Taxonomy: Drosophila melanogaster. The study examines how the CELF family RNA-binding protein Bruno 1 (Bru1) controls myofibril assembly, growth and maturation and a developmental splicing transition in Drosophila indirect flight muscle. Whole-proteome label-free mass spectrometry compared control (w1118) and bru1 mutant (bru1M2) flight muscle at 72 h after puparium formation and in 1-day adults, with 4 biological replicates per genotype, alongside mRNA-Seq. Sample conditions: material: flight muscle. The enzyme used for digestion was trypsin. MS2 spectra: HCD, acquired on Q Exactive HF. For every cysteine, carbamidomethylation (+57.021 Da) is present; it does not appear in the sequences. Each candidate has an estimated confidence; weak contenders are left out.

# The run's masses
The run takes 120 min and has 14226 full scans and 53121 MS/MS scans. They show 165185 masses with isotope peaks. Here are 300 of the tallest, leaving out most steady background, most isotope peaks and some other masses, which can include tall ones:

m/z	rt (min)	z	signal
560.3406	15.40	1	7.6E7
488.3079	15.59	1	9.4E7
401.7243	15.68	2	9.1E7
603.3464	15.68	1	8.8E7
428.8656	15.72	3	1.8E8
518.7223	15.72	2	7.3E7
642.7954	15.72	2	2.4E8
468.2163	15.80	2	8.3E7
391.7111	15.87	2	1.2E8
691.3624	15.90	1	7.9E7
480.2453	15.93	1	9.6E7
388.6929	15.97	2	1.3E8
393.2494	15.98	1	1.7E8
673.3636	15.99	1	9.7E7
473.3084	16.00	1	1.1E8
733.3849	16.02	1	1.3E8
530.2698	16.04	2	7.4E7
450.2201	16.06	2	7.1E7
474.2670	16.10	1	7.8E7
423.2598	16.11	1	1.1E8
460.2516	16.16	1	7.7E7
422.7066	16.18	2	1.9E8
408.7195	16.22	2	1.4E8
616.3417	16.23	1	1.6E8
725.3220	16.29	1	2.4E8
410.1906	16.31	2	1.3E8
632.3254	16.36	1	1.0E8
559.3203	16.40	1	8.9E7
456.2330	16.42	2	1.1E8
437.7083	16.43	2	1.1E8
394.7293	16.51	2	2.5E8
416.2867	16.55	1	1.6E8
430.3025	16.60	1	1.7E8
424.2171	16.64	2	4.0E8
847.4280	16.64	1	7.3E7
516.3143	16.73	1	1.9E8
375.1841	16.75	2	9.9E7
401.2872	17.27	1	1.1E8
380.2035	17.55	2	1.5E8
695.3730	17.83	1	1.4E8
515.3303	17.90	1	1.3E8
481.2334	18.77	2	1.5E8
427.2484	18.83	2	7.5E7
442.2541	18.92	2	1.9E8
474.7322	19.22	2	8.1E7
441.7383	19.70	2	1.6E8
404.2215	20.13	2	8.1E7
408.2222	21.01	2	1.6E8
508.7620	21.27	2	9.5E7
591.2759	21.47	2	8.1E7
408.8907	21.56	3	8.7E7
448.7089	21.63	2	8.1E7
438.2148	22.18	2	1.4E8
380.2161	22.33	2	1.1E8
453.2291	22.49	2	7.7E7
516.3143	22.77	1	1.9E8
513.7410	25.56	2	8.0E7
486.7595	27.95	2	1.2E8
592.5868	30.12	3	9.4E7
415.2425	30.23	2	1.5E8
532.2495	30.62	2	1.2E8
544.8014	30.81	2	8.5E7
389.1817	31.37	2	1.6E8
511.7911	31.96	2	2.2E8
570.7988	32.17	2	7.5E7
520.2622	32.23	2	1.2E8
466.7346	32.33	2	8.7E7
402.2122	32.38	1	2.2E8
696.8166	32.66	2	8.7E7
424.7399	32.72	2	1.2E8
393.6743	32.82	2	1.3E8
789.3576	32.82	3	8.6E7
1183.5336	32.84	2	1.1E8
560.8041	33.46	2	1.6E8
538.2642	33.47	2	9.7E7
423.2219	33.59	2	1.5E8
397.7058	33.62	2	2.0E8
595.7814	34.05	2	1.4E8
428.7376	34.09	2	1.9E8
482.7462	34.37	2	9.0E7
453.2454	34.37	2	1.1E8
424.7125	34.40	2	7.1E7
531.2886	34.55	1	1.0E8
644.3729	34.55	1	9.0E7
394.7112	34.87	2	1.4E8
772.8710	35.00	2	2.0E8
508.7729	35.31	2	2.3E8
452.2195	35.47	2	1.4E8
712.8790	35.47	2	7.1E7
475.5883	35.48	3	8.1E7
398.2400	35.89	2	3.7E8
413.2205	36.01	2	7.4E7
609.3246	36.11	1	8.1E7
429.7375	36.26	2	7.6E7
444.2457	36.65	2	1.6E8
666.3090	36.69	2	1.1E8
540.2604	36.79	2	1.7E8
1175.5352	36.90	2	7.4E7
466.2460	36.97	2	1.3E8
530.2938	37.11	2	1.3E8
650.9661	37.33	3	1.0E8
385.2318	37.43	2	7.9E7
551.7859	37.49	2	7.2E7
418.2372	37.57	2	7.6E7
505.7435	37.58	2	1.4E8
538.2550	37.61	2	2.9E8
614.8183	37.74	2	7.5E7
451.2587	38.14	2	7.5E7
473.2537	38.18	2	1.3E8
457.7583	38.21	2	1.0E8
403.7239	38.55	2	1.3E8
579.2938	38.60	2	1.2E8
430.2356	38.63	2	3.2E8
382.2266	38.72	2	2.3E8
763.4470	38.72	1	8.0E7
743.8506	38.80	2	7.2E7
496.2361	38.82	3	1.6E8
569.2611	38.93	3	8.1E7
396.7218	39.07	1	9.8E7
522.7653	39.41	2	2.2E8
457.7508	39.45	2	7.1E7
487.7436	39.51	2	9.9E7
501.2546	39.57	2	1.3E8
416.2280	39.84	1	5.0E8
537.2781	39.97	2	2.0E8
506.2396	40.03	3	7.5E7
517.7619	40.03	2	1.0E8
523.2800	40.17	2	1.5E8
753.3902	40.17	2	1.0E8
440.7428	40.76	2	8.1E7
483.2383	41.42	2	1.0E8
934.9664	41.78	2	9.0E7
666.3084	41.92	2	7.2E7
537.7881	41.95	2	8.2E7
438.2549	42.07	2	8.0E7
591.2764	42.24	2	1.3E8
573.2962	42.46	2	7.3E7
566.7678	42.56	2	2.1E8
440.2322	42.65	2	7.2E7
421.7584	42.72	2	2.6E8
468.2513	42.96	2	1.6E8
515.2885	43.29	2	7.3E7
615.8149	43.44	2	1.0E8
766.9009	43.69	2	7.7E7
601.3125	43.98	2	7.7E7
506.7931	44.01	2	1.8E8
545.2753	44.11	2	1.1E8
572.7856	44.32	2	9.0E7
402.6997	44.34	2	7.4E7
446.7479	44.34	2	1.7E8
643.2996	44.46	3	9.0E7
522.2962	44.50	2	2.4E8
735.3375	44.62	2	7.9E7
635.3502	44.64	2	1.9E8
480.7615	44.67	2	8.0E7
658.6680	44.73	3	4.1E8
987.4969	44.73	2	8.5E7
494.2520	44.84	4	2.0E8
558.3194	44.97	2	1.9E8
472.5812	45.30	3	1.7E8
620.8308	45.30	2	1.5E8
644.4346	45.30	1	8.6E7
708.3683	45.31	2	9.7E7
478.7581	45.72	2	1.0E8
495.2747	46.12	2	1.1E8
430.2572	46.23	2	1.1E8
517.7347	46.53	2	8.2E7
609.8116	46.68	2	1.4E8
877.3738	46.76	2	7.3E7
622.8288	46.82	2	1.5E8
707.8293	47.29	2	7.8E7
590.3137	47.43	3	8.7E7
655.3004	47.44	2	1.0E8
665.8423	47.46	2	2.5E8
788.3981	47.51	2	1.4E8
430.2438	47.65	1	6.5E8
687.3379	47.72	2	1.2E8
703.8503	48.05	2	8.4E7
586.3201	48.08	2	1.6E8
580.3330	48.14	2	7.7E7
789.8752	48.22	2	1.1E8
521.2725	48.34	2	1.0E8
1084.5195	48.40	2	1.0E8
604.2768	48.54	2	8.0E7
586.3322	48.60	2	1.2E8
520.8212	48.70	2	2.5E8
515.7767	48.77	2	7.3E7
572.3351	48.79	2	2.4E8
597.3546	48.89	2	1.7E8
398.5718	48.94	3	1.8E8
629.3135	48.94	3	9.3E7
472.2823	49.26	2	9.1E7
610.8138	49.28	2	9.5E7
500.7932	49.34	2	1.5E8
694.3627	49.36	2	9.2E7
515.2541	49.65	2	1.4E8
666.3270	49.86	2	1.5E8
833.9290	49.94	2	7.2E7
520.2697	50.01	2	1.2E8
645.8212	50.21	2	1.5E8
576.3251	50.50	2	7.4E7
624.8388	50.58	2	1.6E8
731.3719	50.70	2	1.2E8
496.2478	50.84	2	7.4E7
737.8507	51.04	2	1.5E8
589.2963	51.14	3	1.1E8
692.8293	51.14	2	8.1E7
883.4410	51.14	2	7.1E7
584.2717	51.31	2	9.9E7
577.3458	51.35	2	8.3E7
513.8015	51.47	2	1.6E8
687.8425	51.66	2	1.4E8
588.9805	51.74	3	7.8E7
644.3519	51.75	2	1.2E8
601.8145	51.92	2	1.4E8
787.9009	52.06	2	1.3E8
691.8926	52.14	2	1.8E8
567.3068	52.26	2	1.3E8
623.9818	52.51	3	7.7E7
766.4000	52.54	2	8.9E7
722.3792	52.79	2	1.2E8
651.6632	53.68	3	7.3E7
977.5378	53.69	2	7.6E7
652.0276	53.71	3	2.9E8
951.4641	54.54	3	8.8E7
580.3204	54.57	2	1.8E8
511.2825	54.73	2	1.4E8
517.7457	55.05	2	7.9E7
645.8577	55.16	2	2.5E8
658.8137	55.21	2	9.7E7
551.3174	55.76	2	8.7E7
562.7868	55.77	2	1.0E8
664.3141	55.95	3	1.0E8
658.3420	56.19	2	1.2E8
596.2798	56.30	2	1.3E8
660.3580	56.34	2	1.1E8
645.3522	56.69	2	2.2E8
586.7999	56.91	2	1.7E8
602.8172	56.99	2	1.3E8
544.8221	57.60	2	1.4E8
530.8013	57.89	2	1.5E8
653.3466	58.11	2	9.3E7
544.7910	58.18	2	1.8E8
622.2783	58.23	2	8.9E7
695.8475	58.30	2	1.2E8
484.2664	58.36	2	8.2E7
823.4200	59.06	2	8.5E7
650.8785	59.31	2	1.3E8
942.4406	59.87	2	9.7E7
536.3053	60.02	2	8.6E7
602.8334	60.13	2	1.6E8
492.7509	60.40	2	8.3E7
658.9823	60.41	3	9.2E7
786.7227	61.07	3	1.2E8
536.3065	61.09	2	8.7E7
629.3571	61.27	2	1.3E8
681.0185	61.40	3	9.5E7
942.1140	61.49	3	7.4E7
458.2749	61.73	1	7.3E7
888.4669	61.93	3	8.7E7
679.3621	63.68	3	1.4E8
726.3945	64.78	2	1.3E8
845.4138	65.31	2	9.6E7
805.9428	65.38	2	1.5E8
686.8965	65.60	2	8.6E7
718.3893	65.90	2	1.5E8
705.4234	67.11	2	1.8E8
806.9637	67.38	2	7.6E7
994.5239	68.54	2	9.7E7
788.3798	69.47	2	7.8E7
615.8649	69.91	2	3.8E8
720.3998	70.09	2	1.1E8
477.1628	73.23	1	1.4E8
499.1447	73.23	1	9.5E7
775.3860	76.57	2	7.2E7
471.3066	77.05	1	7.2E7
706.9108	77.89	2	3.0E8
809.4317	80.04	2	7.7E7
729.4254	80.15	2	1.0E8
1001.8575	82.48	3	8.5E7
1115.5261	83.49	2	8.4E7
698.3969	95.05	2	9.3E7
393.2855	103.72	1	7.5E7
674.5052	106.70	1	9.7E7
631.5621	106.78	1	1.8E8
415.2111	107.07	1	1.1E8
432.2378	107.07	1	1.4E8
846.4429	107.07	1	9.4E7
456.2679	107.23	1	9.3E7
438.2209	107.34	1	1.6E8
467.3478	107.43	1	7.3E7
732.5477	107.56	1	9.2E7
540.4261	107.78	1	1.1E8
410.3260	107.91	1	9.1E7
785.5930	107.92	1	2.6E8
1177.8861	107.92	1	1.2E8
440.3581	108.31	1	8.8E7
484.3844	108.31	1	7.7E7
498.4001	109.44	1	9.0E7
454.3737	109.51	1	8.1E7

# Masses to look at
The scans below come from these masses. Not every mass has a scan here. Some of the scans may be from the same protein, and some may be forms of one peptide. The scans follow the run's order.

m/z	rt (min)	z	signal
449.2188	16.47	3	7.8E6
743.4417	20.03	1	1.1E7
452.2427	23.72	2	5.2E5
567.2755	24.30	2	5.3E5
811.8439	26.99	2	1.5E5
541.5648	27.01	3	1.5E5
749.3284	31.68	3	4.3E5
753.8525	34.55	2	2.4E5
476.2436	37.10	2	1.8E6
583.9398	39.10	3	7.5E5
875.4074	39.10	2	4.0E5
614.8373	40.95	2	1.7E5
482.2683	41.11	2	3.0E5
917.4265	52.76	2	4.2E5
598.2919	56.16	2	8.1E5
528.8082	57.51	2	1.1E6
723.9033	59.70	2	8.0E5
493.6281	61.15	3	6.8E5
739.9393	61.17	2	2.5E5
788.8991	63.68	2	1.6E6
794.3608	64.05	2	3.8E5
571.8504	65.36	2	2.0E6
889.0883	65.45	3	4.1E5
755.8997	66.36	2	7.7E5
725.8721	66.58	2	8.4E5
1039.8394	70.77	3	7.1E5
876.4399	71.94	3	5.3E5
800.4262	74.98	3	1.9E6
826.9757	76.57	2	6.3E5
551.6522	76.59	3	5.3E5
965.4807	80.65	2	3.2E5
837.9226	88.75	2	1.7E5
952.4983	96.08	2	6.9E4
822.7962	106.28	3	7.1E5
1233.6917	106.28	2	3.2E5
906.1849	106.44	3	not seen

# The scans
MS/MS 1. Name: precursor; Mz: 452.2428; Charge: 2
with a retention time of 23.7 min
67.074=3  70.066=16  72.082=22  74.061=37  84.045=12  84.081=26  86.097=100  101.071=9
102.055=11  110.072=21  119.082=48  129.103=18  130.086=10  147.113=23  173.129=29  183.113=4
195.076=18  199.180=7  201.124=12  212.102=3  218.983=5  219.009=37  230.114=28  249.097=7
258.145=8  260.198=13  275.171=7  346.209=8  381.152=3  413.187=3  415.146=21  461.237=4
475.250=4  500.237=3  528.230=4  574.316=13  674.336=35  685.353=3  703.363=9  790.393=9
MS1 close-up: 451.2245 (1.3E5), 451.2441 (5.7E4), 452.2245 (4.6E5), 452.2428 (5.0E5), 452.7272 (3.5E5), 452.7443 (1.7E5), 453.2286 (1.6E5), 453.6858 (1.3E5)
Peak identities: 147.113 y1 +K, 275.171 y2 +Q, 346.209 y3 +A, 475.250 y4 +E, 574.316 y5 +V, 703.363 y6 +E, 790.393 y7 +S, 201.124 b2 +LS, 129.103 y1-H2O, 130.086 y1-NH3, 258.145 y2-NH3, 685.353 y6-H2O, 183.113 b2-H2O, 173.129 a2, 72.082 immonium V, 84.045 immonium E-H2O, 84.081 immonium K-NH3, 86.097 immonium L/I, 101.071 immonium Q, 102.055 immonium E
Interpretation: LSEVEAQK
Probability: 0.99
Next best: none
From: Bifunctional coenzyme A synthase (Q29QT3)

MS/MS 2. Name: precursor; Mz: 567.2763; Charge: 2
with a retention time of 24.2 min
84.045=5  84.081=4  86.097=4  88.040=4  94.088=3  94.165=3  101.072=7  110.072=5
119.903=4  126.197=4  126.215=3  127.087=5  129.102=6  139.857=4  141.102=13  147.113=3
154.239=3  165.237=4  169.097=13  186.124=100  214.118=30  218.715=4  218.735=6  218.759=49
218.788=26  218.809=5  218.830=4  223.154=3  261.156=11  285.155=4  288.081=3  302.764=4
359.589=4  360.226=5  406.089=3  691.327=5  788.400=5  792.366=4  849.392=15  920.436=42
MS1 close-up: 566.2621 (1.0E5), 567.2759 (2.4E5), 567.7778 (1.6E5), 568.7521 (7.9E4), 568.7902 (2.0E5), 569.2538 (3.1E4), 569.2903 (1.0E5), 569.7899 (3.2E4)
Peak identities: 147.113 y1 +K, 261.156 y2 +N, 360.226 y3 +V, 691.327 y6 +SDE, 792.366 y7 +T, 849.392 y8 +G, 920.436 y9 +A, 214.118 b2 +NV, 285.155 b3 +A, 129.102 y1-H2O, 186.124 a2, 84.045 immonium E-H2O, 84.081 immonium K-NH3, 88.040 immonium D
Interpretation: NVAGTSDEVNK
Probability: 0.99
Next best: none
From: Peroxisomal membrane protein 34, isoform A (PMP34, Q9VZD9)

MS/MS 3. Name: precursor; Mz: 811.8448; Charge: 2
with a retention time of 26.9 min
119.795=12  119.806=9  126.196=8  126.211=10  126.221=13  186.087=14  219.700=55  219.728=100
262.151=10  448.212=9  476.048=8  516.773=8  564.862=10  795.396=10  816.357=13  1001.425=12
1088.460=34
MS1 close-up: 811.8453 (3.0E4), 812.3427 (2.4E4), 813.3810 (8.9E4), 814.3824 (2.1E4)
Peak identities: 262.151 y2 +SR, 448.212 y4 +GE, 816.357 y8, 1001.425 y11 +GGA, 1088.460 y12 +S, 186.087 b2 +NA
Interpretation: NADSFSGGAGSSHGESR
Probability: 0.90
Next best: none
From: PAT complex subunit CCDC47 (CG17593, Q8SZL8)

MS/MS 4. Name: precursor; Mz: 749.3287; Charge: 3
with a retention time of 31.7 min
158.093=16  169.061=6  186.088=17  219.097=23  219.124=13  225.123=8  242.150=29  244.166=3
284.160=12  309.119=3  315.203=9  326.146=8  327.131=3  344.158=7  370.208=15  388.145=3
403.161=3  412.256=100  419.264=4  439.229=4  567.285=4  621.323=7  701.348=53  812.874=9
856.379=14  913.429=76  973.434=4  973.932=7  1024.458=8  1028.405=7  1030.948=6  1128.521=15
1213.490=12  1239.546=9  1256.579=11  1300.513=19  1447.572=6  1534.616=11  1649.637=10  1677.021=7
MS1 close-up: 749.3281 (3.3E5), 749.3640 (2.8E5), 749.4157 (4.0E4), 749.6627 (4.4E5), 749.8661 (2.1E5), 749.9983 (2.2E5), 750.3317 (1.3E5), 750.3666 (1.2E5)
Peak identities: 315.203 y3 +PAK, 412.256 y4 +P, 812.874 y17^2, 856.379 y18^2 +S, 973.434 y20^2 +SF, 1030.948 y21^2 +D, 186.088 b2 +NA, 388.145 b4 +DS, 169.061 b2-NH3, 158.093 a2, 973.932 y20^2 13C
Interpretation: NADSFSGGAGSSHGESRDDPPAK
Probability: 0.90
Next best: none
From: PAT complex subunit CCDC47 (CG17593, Q8SZL8)
Probable co-eluting peptide: LQQSQPDPAEEQK, 2+, precursor 749.36. Ions: 242.150 b2, 370.208 b3, 701.348 y6, 913.429 y8, 1128.521 y10, 1256.579 y11

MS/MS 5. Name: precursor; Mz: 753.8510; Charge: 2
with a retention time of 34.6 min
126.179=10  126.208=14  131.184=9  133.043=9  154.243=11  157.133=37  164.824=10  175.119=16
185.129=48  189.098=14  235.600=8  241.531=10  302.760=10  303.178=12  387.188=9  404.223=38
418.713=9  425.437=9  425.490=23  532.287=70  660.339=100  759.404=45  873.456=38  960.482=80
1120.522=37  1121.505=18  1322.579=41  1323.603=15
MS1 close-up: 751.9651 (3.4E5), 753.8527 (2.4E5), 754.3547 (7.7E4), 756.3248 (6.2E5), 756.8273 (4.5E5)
Peak identities: 175.119 y1 +R, 303.178 y3 +GA, 404.223 y4 +T, 532.287 y6 +GA, 660.339 y7 +Q, 759.404 y8 +V, 873.456 y9 +N, 960.482 y10 +S, 1120.522 y11 +C, 1322.579 y13 +SD, 185.129 b2 +LA, 387.188 b4 +SD, 157.133 a2, 133.043 immonium C(cam)
Interpretation: LASDCSNVQGATGAR
Probability: 0.99
Next best: none
From: Multidrug resistance protein homolog 49 (Mdr49, Q00449)

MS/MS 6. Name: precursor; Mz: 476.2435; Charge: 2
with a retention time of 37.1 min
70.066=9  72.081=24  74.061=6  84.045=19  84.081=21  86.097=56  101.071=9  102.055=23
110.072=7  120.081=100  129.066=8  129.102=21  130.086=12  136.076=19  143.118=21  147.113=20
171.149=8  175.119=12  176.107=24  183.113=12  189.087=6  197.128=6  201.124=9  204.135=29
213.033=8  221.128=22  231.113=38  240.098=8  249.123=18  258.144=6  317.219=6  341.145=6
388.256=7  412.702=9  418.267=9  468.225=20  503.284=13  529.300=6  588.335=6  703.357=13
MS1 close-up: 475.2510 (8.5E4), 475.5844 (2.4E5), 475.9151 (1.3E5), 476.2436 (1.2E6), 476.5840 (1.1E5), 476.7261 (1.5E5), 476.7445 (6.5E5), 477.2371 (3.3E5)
Peak identities: 147.113 y1 +K, 388.256 y3 +LQ, 588.335 y5 +AE, 703.357 y6 +D, 249.123 b2 +FT, 129.102 y1-H2O, 130.086 y1-NH3, 258.144 y2-NH3, 231.113 b2-H2O, 221.128 a2, 74.061 immonium T, 84.045 immonium E-H2O, 84.081 immonium K-NH3, 86.097 immonium L/I, 101.071 immonium Q, 102.055 immonium E, 120.081 immonium F
Interpretation: FTDAELQK
Probability: 0.98
Next best: none
From: Transcription termination factor, mitochondrial (mTTF, Q9V3F3)

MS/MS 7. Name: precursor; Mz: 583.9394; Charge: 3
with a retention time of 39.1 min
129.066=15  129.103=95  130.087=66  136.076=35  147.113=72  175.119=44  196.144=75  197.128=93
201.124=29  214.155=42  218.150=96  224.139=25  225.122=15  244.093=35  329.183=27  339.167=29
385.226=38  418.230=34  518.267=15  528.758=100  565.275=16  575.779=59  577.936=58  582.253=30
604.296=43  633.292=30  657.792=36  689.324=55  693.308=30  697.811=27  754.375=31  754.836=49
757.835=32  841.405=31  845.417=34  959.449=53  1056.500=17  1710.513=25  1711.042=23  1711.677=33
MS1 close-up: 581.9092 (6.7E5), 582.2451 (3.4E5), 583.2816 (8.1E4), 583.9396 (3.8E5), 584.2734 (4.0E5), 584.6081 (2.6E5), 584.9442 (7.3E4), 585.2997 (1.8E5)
Peak identities: 147.113 y1 +K, 218.150 y2 +A, 418.230 y4 +AE, 604.296 y6 +GE, 518.267 y9^2 +RQF, 575.779 y10^2 +D, 633.292 y11^2 +D, 697.811 y12^2 +E, 754.836 y13^2 +N, 129.103 y1-H2O, 130.087 y1-NH3, 201.124 y2-NH3, 329.183 y3-H2O, 224.139 b2-H2O, 225.122 b2-NH3, 339.167 b3-NH3, 582.253 b5-H2O, 657.792 b11-H2O^2, 693.308 b12-H2O^2, 757.835 b13-H2O^2, 214.155 a2, 577.936 precursor-H2O^3, 244.093 internal-NE
Interpretation: QLNEDDRQFGEAEAK
Probability: 0.99
Next best: none
From: Iron-sulfur cluster assembly 2 homolog, mitochondrial (Dmel\CG13623, Q9VC65)

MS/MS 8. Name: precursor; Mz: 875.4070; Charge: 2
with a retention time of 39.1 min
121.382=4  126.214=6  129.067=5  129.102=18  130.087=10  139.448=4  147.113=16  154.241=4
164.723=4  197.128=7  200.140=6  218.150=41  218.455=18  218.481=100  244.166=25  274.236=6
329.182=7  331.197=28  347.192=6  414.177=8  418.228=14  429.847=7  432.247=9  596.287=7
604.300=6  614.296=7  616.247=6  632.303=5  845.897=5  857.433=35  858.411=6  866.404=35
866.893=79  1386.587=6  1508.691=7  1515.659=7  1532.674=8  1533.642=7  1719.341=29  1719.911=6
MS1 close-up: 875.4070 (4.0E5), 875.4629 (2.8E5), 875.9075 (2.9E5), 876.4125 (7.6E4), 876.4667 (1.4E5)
Same neutral mass as scan 7, at another charge and at about the same time. The peaks in common include that scan's y1, y2, y4 and y6.
Peak identities: 147.113 y1 +K, 218.150 y2 +A, 347.192 y3 +E, 418.228 y4 +A, 604.300 y6 +GE, 1508.691 y13, 1532.674 b13, 129.102 y1-H2O, 130.087 y1-NH3, 200.140 y2-H2O, 329.182 y3-H2O, 1386.587 b12-NH3, 1515.659 b13-NH3, 866.404 precursor-H2O^2, 866.893 precursor-NH3^2
Interpretation: QLNEDDRQFGEAEAK
Probability: 0.90
Next best: none
From: Iron-sulfur cluster assembly 2 homolog, mitochondrial (Dmel\CG13623, Q9VC65)

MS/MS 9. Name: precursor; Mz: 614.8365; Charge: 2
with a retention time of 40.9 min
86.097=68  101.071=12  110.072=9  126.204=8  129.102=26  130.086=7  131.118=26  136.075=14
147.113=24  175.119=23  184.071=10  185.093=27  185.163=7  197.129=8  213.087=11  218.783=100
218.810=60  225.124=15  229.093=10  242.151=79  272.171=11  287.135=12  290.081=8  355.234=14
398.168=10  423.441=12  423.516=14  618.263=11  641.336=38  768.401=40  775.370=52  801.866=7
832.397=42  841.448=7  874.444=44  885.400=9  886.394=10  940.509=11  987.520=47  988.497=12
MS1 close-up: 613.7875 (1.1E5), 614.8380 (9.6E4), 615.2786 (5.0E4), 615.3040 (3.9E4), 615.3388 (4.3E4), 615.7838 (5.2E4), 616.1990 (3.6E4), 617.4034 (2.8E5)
Peak identities: 175.119 y1 +R, 775.370 y7, 874.444 y8 +V, 987.520 y9 +I, 242.151 b2 +LQ, 355.234 b3 +I, 287.135 y5-NH3^2, 225.124 b2-NH3, 86.097 immonium L/I, 101.071 immonium Q
Interpretation: LQIVGQTDAQR
Probability: 0.85
Next best: none
From: non-specific serine/threonine protein kinase (Dmel\CG1227, Q9VI84)

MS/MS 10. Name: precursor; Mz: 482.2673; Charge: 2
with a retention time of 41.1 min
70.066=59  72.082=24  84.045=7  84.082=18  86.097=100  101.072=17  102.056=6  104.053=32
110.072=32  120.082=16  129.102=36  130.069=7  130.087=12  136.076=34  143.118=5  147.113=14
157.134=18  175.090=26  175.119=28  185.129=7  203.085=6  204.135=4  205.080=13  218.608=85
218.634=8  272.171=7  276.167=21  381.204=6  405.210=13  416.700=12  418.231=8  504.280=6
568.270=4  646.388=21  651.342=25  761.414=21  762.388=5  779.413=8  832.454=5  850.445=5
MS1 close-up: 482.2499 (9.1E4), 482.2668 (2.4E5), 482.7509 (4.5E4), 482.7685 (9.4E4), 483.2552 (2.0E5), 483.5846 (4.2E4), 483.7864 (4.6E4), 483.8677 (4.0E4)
Peak identities: 175.119 y1 +R, 276.167 y2 +T, 405.210 y3 +E, 504.280 y4 +V, 651.342 y5 +F, 779.413 y6 +Q, 850.445 y7 +A, 185.129 b2 +IA, 762.388 y6-NH3, 381.204 y6-H2O^2, 157.134 a2, 72.082 immonium V, 84.045 immonium E-H2O, 86.097 immonium L/I, 101.072 immonium Q, 102.056 immonium E, 120.082 immonium F
Interpretation: IAQFVETR
Probability: 0.99
Next best: none
From: Aladin (Aladin, Q9W351)

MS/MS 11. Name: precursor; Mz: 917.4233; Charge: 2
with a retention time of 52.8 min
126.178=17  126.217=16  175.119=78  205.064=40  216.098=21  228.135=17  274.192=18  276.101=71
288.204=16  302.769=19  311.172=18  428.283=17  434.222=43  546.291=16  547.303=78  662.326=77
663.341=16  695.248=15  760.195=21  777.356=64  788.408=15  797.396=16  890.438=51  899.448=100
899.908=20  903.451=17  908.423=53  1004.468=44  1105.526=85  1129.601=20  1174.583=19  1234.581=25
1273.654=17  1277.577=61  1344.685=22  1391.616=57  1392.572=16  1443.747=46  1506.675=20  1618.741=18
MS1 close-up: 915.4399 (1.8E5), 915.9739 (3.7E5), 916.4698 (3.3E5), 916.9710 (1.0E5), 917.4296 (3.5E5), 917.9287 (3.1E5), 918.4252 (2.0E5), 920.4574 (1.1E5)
Peak identities: 175.119 y1 +R, 274.192 y2 +V, 434.222 y3 +C, 547.303 y4 +L, 662.326 y5 +D, 777.356 y6 +D, 890.438 y7 +L, 1004.468 y8 +N, 1105.526 y9 +T, 1277.577 y11 +GD, 1391.616 y12 +N, 1618.741 y14 +LN, 216.098 b2 +QS, 311.172 b3-H2O, 908.423 precursor-H2O^2, 228.135 internal-LN
Interpretation: QSLNNGDTNLDDLCVR
Probability: 0.99
Next best: none
From: Smallminded, isoform A (smid, Q9VS62)

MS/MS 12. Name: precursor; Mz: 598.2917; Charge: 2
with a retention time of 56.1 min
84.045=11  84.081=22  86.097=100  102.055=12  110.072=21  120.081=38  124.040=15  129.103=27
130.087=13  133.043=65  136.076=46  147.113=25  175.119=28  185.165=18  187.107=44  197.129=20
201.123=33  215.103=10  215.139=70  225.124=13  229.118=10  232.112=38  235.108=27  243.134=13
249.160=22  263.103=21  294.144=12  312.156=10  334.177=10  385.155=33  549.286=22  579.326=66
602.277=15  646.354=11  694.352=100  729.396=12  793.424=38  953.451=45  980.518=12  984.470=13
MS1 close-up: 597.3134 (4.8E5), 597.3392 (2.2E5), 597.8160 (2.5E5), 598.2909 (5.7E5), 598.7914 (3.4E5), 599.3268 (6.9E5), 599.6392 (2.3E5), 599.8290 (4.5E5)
Peak identities: 175.119 y1 +R, 579.326 y5, 694.352 y6 +D, 793.424 y7 +V, 953.451 y8 +C, 243.134 b2 +EI, 225.124 b2-H2O, 385.155 b3-H2O, 102.055 a1, 215.139 a2, 187.107 internal-VD-CO, 215.103 internal-VD, 235.108 internal-SF, 84.045 immonium E-H2O, 86.097 immonium L/I, 120.081 immonium F, 133.043 immonium C(cam)
Interpretation: EICVDGSFLR
Probability: 0.99
Next best: none
From: Iron-sulfur cluster assembly 2 homolog, mitochondrial (Dmel\CG13623, Q9VC65)

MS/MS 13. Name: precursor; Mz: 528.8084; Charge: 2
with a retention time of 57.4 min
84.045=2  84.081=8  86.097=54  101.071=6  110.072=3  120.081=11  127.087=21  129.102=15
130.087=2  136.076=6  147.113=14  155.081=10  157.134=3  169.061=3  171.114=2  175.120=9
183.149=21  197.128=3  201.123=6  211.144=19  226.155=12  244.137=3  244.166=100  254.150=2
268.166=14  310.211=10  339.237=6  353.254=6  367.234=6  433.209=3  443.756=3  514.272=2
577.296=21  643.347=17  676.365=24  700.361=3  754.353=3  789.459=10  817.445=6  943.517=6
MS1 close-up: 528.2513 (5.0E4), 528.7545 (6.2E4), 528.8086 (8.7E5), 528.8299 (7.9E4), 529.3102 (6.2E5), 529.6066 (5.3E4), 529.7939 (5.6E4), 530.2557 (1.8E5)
Peak identities: 147.113 y1 +K, 244.166 y2 +P, 577.296 y5 +FAD, 676.365 y6 +V, 789.459 y7 +L, 443.756 y8^2 +P, 943.517 y9 +G, 171.114 b2 +LG, 268.166 b3 +P, 129.102 y1-H2O, 130.087 y1-NH3, 226.155 y2-H2O, 127.087 internal-GP-CO, 155.081 internal-GP, 183.149 internal-PL-CO, 211.144 internal-PL, 310.211 internal-PLV, 367.234 internal-GPLV, 433.209 internal-VFAD, 643.347 internal-PLVFAD, 84.081 immonium K-NH3, 86.097 immonium L/I, 120.081 immonium F
Interpretation: LGPLVFADPK
Probability: 0.99
Next best: none
From: Bifunctional coenzyme A synthase (Q29QT3)

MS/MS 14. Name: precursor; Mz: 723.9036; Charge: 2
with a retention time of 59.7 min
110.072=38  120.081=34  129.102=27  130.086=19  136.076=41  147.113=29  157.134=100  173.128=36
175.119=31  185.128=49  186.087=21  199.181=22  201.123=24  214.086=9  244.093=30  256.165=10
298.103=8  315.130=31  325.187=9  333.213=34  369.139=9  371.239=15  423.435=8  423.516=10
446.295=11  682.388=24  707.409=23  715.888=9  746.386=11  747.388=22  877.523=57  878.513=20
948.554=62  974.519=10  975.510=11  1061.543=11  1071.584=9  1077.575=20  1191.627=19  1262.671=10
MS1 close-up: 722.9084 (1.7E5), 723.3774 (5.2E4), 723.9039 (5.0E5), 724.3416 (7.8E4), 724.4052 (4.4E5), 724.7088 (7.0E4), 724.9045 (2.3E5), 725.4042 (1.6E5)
Peak identities: 147.113 y1 +K, 333.213 y3 +SV, 446.295 y4 +I, 707.409 y6 +NF, 877.523 y8 +GI, 948.554 y9 +A, 1077.575 y10 +E, 1191.627 y11 +N, 1262.671 y12 +A, 185.128 b2 +AI, 256.165 b3 +A, 129.102 y1-H2O, 130.086 y1-NH3, 157.134 a2, 173.128 internal-IS-CO, 186.087 internal-AN, 201.123 internal-IS, 244.093 internal-NE, 315.130 internal-ANE, 120.081 immonium F
Interpretation: AIANEAGINFISVK
Probability: 0.99
Next best: none
From: Smallminded, isoform A (smid, Q9VS62)

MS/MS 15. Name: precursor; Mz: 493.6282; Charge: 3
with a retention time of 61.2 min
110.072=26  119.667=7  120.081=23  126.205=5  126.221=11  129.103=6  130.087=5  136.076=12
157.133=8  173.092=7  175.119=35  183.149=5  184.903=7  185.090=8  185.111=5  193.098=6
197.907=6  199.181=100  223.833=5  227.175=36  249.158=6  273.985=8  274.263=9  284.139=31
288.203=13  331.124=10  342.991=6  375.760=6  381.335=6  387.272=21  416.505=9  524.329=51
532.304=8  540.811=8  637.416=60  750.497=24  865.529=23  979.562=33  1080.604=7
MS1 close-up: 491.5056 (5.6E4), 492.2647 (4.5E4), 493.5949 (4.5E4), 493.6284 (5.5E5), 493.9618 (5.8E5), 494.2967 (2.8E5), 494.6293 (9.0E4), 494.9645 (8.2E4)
Peak identities: 175.119 y1 +R, 288.203 y2 +I, 387.272 y3 +V, 524.329 y4 +H, 637.416 y5 +L, 750.497 y6 +I, 865.529 y7 +D, 979.562 y8 +N, 1080.604 y9 +T, 540.811 y9^2, 227.175 b2 +LL, 532.304 y9-NH3^2, 199.181 a2, 173.092 internal-AT, 331.124 internal-TND, 110.072 immonium H
Interpretation: LLATTNDILHVIR
Probability: 0.99
Next best: none
From: RE10908p (Dmel\CG8613, Q5BIA9)

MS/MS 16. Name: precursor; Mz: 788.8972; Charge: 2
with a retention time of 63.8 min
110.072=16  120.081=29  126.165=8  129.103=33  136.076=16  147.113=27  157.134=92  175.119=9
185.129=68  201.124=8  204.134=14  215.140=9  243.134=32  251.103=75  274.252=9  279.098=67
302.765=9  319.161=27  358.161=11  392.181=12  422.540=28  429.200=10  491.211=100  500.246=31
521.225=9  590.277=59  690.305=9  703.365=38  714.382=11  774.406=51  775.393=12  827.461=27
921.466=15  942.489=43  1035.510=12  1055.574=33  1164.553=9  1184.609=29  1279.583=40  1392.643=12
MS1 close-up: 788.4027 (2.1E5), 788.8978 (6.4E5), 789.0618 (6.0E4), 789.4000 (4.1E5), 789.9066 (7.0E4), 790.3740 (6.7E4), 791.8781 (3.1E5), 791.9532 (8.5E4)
Peak identities: 147.113 y1 +K, 204.134 y2 +G, 319.161 y3 +D, 491.211 y5 +GD, 590.277 y6 +V, 703.365 y7 +L, 774.406 y8 +A, 921.466 y9 +F, 1035.510 y10 +N, 1164.553 y11 +E, 1279.583 y12 +D, 185.129 b2 +AL, 129.103 y1-H2O, 157.134 a2, 358.161 internal-LDE, 120.081 immonium F
Interpretation: ALLDENFALVGDDGK
Probability: 0.99
Next best: none
From: PAT complex subunit CCDC47 (CG17593, Q8SZL8)
Probable co-eluting peptide: DYLELDLTLSHEK, 2+, precursor 788.40. Ions: 279.098 b2, 392.181 b3, 500.246 y4, 521.225 b4, 714.382 y6, 827.461 y7, 942.489 y8, 1055.574 y9, 1184.609 y10

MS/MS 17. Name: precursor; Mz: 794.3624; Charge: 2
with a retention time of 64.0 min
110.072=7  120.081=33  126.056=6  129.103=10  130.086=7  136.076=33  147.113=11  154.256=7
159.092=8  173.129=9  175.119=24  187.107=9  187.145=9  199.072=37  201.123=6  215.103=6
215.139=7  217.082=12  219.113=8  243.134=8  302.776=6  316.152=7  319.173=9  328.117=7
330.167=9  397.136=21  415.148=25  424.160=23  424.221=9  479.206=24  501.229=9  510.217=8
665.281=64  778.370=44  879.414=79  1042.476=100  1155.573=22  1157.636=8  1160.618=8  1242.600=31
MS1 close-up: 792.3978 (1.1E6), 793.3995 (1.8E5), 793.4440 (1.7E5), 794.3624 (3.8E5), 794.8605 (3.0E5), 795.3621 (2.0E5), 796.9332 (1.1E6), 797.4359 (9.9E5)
Peak identities: 175.119 y1 +R, 319.173 y3 +SG, 479.206 y4 +C, 665.281 y5 +W, 778.370 y6 +L, 879.414 y7 +T, 1042.476 y8 +Y, 1155.573 y9 +L, 1242.600 y10 +S, 217.082 b2 +ES, 199.072 b2-H2O, 328.117 b3-H2O, 415.148 b4-H2O, 173.129 internal-SL-CO, 187.145 internal-TL-CO, 201.123 internal-SL, 215.139 internal-TL, 330.167 internal-ESL, 136.076 immonium Y, 159.092 immonium W
Interpretation: ESESLYTLWCSGR
Probability: 0.99
Next best: none
From: PAT complex subunit CCDC47 (CG17593, Q8SZL8)

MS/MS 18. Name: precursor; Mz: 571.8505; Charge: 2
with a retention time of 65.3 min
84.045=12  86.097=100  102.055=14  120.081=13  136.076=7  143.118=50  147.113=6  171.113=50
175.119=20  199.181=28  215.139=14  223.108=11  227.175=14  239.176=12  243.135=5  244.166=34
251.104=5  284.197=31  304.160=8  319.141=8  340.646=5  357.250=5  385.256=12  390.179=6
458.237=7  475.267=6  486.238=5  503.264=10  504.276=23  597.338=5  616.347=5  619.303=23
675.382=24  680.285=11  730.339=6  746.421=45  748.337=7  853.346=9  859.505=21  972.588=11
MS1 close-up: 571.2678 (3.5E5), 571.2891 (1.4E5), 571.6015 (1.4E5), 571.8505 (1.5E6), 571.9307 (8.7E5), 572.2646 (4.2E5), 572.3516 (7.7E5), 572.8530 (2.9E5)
Peak identities: 147.113 y1 +K, 244.166 y2 +P, 357.250 y3 +L, 675.382 y6 +GFN, 746.421 y7 +A, 859.505 y8 +L, 972.588 y9 +L, 171.113 b2 +AV, 284.197 b3 +L, 143.118 a2, 199.181 internal-LL-CO, 227.175 internal-LL, 319.141 internal-GFN, 390.179 internal-AGFN, 86.097 immonium L/I, 120.081 immonium F
Interpretation: AVLLAGFNLPK
Probability: 0.99
Next best: none
From: PAT complex subunit CCDC47 (CG17593, Q8SZL8)

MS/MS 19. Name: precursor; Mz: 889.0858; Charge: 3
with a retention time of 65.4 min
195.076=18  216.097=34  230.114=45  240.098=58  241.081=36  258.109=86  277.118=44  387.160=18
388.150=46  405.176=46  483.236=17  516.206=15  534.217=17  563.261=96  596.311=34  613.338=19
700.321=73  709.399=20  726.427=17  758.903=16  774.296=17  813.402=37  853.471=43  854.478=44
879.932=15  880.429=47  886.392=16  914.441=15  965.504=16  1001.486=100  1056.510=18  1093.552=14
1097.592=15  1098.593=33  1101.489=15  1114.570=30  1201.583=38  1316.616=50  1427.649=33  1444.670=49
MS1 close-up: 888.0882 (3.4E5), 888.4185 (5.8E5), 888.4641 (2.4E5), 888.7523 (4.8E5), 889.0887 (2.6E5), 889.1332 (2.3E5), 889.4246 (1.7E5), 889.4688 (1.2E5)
Peak identities: no ion series assigned
Interpretation: none found

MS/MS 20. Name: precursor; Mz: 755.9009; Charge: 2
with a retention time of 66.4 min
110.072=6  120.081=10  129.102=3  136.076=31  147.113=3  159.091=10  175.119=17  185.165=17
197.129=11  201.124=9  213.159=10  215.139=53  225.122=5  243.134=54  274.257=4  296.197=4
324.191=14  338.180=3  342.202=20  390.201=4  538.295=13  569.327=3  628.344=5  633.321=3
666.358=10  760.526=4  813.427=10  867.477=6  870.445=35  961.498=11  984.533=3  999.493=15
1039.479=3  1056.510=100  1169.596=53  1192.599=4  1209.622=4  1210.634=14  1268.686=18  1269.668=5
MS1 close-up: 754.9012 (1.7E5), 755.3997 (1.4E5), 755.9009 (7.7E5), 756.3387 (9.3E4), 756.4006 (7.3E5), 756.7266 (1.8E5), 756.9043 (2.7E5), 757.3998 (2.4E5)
Peak identities: 175.119 y1 +R, 338.180 y2 +Y, 538.295 y4 +SL, 666.358 y5 +Q, 813.427 y6 +F, 870.445 y7 +G, 999.493 y8 +E, 1056.510 y9 +G, 1169.596 y10 +L, 243.134 b2 +EI, 342.202 b3 +V, 1039.479 y9-NH3, 225.122 b2-H2O, 324.191 b3-H2O, 215.139 a2, 185.165 internal-IV-CO, 201.124 internal-SL, 213.159 internal-IV, 120.081 immonium F, 136.076 immonium Y
Interpretation: EIVLGEGFQSLYR
Probability: 0.99
Next best: none
From: Peroxisomal membrane protein 34, isoform A (PMP34, Q9VZD9)

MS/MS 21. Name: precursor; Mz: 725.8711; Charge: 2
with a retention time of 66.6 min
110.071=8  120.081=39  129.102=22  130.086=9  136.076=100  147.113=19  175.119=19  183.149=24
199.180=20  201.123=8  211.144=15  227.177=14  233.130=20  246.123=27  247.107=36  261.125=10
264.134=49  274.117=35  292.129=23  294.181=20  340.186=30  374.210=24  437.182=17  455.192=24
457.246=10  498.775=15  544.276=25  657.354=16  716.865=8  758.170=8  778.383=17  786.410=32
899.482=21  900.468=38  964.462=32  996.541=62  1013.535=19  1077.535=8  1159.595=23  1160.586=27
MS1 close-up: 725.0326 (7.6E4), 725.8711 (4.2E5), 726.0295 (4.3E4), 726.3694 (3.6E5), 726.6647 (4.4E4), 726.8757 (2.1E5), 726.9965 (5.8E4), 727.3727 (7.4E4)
Peak identities: 147.113 y1 +K, 294.181 y2 +F, 457.246 y3 +Y, 544.276 y4 +S, 657.354 y5 +I, 786.410 y6 +E, 899.482 y7 +L, 996.541 y8 +P, 498.775 y8^2, 1159.595 y9 +Y, 292.129 b2 +QY, 455.192 b3 +Y, 129.102 y1-H2O, 130.086 y1-NH3, 274.117 b2-H2O, 437.182 b3-H2O, 264.134 a2, 716.865 precursor-H2O^2, 183.149 internal-PL-CO, 201.123 internal-IS, 211.144 internal-PL, 233.130 internal-YP-CO, 261.125 internal-YP, 340.186 internal-PLE, 374.210 internal-YPL, 120.081 immonium F, 136.076 immonium Y
Interpretation: QYYPLEISYFK
Probability: 0.90
Next best: none
From: COP9 signalosome complex subunit 5 (CSN5, Q9XZ58)

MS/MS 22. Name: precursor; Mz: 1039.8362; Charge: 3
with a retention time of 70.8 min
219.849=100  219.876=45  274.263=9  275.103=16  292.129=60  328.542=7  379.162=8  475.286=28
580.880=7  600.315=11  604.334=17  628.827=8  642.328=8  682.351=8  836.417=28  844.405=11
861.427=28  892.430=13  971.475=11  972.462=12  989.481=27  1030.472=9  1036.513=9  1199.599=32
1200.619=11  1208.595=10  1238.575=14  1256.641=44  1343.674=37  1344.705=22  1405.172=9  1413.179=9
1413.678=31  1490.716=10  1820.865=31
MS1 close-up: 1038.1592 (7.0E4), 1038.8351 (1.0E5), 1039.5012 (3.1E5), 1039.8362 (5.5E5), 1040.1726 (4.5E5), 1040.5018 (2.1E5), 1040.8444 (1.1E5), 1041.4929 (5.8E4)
Peak identities: 475.286 y5, 604.334 y6 +E, 861.427 y8 +QE, 989.481 y9 +Q, 600.315 y11^2 +PI, 1256.641 y12 +G, 628.827 y12^2, 1343.674 y13 +S, 1820.865 y17, 1413.179 y25^2, 292.129 b2 +YQ, 379.162 b3 +S, 844.405 y8-NH3, 971.475 y9-H2O, 972.462 y9-NH3, 275.103 b2-NH3, 1413.678 y25^2 13C
Interpretation: YQSYIDYLHISDQFSGPIQQEEGGTLK with an M+1 precursor
Probability: 0.90
Next best: none
From: PAT complex subunit CCDC47 (CG17593, Q8SZL8)

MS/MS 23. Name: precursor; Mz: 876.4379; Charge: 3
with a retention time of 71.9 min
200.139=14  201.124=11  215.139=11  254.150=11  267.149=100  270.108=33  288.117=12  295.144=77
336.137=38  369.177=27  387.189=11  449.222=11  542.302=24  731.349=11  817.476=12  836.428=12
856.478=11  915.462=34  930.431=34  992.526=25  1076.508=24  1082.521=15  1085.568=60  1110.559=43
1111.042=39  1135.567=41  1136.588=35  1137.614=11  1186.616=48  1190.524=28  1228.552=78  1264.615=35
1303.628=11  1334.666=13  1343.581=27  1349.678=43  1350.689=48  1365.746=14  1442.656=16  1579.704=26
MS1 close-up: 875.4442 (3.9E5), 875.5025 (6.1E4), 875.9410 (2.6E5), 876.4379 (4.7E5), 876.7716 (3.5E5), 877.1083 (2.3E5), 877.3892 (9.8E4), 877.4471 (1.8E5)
Peak identities: 930.431 y8, 1228.552 y11 +PSN, 1343.581 y12 +D, 1442.656 y13 +V, 1579.704 y14 +H, 1110.559 y20^2, 295.144 b2 +FF, 836.428 b7, 267.149 a2, 270.108 internal-EAS-H2O, 288.117 internal-EAS, 542.302 internal-PSMII
Interpretation: FFIPSMIIVHVDPSNPEEASNQR
Probability: 0.90
Next best: none
From: RE10908p (Dmel\CG8613, Q5BIA9)
Probable co-eluting peptide: MGFLIDALCHFDANK, 2+, precursor 876.41. Ions: 336.137 b3, 449.222 b4, 731.349 y6, 1190.524 y10

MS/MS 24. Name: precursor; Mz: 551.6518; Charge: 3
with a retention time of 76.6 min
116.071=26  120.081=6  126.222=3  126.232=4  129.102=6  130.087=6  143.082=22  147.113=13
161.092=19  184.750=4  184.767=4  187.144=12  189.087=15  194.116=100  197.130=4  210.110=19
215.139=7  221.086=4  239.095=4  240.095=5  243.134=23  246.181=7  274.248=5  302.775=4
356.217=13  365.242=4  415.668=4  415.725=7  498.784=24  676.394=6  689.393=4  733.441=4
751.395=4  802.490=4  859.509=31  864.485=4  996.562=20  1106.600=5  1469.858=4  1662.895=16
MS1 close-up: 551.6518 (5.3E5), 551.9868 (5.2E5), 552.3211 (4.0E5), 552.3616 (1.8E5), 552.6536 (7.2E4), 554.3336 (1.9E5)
Peak identities: 147.113 y1 +K, 246.181 y2 +V, 689.393 y6, 802.490 y7 +L, 859.509 y8 +G, 996.562 y9 +H, 498.784 y9^2, 676.394 y12^2 +ELI, 189.087 b2 +ST, 129.102 y1-H2O, 130.087 y1-NH3, 161.092 a2, 356.217 internal-IEL
Interpretation: STIELIHGLMAQIVK
Probability: 0.99
Next best: none
From: COP9 signalosome complex subunit 5 (CSN5, Q9XZ58)

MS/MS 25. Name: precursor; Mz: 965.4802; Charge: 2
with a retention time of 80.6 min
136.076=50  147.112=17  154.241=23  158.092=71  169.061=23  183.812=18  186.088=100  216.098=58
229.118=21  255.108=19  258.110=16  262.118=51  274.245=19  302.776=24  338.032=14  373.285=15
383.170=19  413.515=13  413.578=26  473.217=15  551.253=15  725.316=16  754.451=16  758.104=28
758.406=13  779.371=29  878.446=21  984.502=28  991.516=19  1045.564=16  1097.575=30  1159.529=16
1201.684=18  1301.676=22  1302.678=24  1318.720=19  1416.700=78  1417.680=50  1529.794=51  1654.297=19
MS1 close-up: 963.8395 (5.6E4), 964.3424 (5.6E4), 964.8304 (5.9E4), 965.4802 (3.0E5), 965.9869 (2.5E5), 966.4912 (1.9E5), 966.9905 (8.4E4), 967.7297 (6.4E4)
Peak identities: 147.112 y1 +K, 373.285 y3 +LI, 754.451 y6 +YAF, 984.502 y8 +DD, 1097.575 y9 +L, 1301.676 y11 +GF, 1416.700 y12 +D, 1529.794 y13 +I, 186.088 b2 +NA, 169.061 b2-NH3, 255.108 b3-H2O, 383.170 b4-H2O, 158.092 a2, 216.098 internal-SQ, 229.118 internal-ID, 136.076 immonium Y, 1302.678 y11 13C
Interpretation: NASQIDGFLDDYAFLIK
Probability: 0.99
Next best: none
From: RE10908p (Dmel\CG8613, Q5BIA9)

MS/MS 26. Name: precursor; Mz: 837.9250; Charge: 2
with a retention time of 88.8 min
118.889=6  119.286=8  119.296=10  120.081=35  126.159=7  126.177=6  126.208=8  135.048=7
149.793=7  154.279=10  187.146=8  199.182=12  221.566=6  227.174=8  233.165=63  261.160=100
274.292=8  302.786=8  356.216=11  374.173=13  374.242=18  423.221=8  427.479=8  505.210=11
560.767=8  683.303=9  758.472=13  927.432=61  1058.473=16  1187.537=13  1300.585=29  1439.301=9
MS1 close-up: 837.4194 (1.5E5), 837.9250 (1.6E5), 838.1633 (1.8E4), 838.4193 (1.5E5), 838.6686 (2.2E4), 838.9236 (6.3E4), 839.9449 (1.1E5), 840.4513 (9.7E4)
Peak identities: 423.221 y3 +FEK, 683.303 y5 +EM, 927.432 y7 +PF, 1058.473 y8 +M, 1300.585 y10 +LE, 261.160 b2 +LF, 374.242 b3 +I, 233.165 a2, 199.182 internal-IL-CO, 227.174 internal-IL, 356.216 internal-ILE, 374.173 internal-LEM, 505.210 internal-EMPF, 120.081 immonium F
Interpretation: LFILEMPFEMFEK with an M+1 precursor
Probability: 0.99
Next best: none
From: Transcription termination factor, mitochondrial (mTTF, Q9V3F3)

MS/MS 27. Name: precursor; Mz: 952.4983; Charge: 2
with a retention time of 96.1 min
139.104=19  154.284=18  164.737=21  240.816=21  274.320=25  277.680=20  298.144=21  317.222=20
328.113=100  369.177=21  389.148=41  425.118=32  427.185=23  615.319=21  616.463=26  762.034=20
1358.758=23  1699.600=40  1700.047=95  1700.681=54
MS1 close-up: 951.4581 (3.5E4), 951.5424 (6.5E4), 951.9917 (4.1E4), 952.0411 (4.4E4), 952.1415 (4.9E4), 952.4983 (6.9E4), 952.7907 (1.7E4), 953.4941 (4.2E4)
Peak identities: 317.222 y3 +IGK, 328.113 b3 +DPD, 427.185 b4 +V
Interpretation: DPDVLDM[Oxidation]VIETLTQIGK with an M+1 precursor
Probability: 0.35
Next best: none
From: RE10908p (Dmel\CG8613, Q5BIA9), if the peptide is right

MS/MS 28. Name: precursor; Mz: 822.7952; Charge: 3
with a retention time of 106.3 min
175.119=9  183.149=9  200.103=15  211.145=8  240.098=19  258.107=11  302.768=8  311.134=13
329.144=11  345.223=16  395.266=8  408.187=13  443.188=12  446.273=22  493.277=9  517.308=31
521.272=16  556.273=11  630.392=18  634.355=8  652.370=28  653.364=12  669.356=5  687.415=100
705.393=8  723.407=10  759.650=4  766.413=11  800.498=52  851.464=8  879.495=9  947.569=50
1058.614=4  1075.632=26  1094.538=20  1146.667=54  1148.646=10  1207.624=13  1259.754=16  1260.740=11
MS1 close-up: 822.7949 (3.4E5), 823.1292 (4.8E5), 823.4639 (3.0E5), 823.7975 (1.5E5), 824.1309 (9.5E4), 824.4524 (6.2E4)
Peak identities: 175.119 y1 +R, 345.223 y3 +GL, 446.273 y4 +T, 517.308 y5 +A, 630.392 y6 +L, 687.415 y7 +G, 800.498 y8 +L, 947.569 y9 +F, 1075.632 y10 +Q, 1146.667 y11 +A, 1259.754 y12 +I, 258.107 b2 +EQ, 329.144 b3 +A, 652.370 b6 +PLI, 723.407 b7 +A, 851.464 b8 +Q, 1094.538 b11 +AGD, 1207.624 b12 +L, 1058.614 y10-NH3, 240.098 b2-H2O, 311.134 b3-H2O, 408.187 b4-H2O, 521.272 b5-H2O, 634.355 b6-H2O, 705.393 b7-H2O, 183.149 internal-PL-CO, 200.103 internal-QA, 211.145 internal-PL, 395.266 internal-APLI
Interpretation: EQAPLIAQAGDLIAQFLGLATGLR
Probability: 0.99
Next best: none
From: Aladin (Aladin, Q9W351)

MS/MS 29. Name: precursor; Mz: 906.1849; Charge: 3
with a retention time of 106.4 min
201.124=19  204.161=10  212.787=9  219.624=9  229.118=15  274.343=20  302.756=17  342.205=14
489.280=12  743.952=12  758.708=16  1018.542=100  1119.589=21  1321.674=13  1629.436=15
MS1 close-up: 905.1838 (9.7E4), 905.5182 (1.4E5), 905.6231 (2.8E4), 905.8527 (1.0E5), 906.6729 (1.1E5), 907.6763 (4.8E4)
Peak identities: 489.280 y4, 1018.542 y8, 1119.589 y9 +T, 1321.674 y11 +TT, 229.118 b2 +DL, 342.205 b3 +L, 201.124 a2
Interpretation: DLLLGSIAGIINVLTTTPFWVVNTR with an M+3 precursor
Probability: 0.90
Next best: none
From: Peroxisomal membrane protein 34, isoform A (PMP34, Q9VZD9)

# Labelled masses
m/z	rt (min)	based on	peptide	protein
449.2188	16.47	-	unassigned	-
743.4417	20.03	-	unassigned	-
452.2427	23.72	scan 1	LSEVEAQK	Bifunctional coenzyme A synthase (Q29QT3)
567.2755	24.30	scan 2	NVAGTSDEVNK	PMP34
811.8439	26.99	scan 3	NADSFSGGAGSSHGESR	PAT complex subunit CCDC47 (Q8SZL8)
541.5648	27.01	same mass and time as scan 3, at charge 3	NADSFSGGAGSSHGESR	PAT complex subunit CCDC47 (Q8SZL8)
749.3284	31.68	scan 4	NADSFSGGAGSSHGESRDDPPAK	PAT complex subunit CCDC47 (Q8SZL8)
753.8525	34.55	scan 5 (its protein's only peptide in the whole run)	LASDCSNVQGATGAR	Mdr49 (rests on one peptide)
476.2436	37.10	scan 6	FTDAELQK	mTTF
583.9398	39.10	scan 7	QLNEDDRQFGEAEAK	Iron-sulfur cluster assembly 2 homolog, mitochondrial (Q9VC65)
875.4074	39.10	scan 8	QLNEDDRQFGEAEAK	Iron-sulfur cluster assembly 2 homolog, mitochondrial (Q9VC65)
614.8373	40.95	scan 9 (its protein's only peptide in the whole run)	LQIVGQTDAQR	non-specific serine/threonine protein kinase (Q9VI84) (rests on one peptide)
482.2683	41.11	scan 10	IAQFVETR	Aladin
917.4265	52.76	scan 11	QSLNNGDTNLDDLCVR	smid
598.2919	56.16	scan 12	EICVDGSFLR	Iron-sulfur cluster assembly 2 homolog, mitochondrial (Q9VC65)
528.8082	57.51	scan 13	LGPLVFADPK	Bifunctional coenzyme A synthase (Q29QT3)
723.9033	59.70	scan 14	AIANEAGINFISVK	smid
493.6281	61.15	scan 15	LLATTNDILHVIR	RE10908p (Q5BIA9)
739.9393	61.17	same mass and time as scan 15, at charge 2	LLATTNDILHVIR	RE10908p (Q5BIA9)
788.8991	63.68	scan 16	ALLDENFALVGDDGK	PAT complex subunit CCDC47 (Q8SZL8)
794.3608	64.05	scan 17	ESESLYTLWCSGR	PAT complex subunit CCDC47 (Q8SZL8)
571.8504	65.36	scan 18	AVLLAGFNLPK	PAT complex subunit CCDC47 (Q8SZL8)
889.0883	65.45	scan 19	unassigned	-
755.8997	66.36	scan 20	EIVLGEGFQSLYR	PMP34
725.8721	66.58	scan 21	QYYPLEISYFK	CSN5
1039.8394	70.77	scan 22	YQSYIDYLHISDQFSGPIQQEEGGTLK with an M+1 precursor	PAT complex subunit CCDC47 (Q8SZL8)
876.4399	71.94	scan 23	FFIPSMIIVHVDPSNPEEASNQR	RE10908p (Q5BIA9)
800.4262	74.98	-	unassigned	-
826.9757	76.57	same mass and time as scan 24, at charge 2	STIELIHGLMAQIVK	CSN5
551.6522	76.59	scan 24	STIELIHGLMAQIVK	CSN5
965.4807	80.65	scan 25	NASQIDGFLDDYAFLIK	RE10908p (Q5BIA9)
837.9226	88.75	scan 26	LFILEMPFEMFEK with an M+1 precursor	mTTF
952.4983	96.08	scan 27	DPDVLDM[Oxidation]VIETLTQIGK with an M+1 precursor (only a guess)	RE10908p (Q5BIA9), if the peptide is right
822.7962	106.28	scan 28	EQAPLIAQAGDLIAQFLGLATGLR	Aladin
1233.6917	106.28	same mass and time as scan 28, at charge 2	EQAPLIAQAGDLIAQFLGLATGLR	Aladin
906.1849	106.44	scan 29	DLLLGSIAGIINVLTTTPFWVVNTR with an M+3 precursor	PMP34

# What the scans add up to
- Scans 1 and 13: 2 peptides of Bifunctional coenzyme A synthase (Q29QT3). These scans cover residues 390-399 and 472-479 of its 529 residues.
- Scans 2, 20 and 29: 3 peptides of Peroxisomal membrane protein 34, isoform A (PMP34, Q9VZD9). These scans cover residues 60-72, 112-136 and 141-151 of its 314 residues.
- Scans 3, 4, 16, 17, 18 and 22: 6 peptides of PAT complex subunit CCDC47 (CG17593, Q8SZL8). These scans cover residues 48-70, 177-191, 202-214, 326-352 and 358-368 of its 476 residues.
- Scans 6 and 26: 2 peptides of Transcription termination factor, mitochondrial (mTTF, Q9V3F3). These scans cover residues 85-92 and 210-222 of its 410 residues.
- Scans 7, 8 and 12: 2 peptides of Iron-sulfur cluster assembly 2 homolog, mitochondrial (Dmel\CG13623, Q9VC65). These scans cover residues 47-56 and 76-90 of its 139 residues.
- Scans 10 and 28: 2 peptides of Aladin (Aladin, Q9W351). These scans cover residues 90-113 and 126-133 of its 466 residues.
- Scans 11 and 14: 2 peptides of Smallminded, isoform A (smid, Q9VS62). These scans cover residues 715-728 and 888-903 of its 944 residues.
- Scans 15, 23 and 25: 3 peptides of RE10908p (Dmel\CG8613, Q5BIA9). These scans cover residues 495-507, 585-601 and 741-763 of its 808 residues. Scan 27 may belong here too.
- Scans 21 and 24: 2 peptides of COP9 signalosome complex subunit 5 (CSN5, Q9XZ58). These scans cover residues 217-227 and 302-316 of its 327 residues.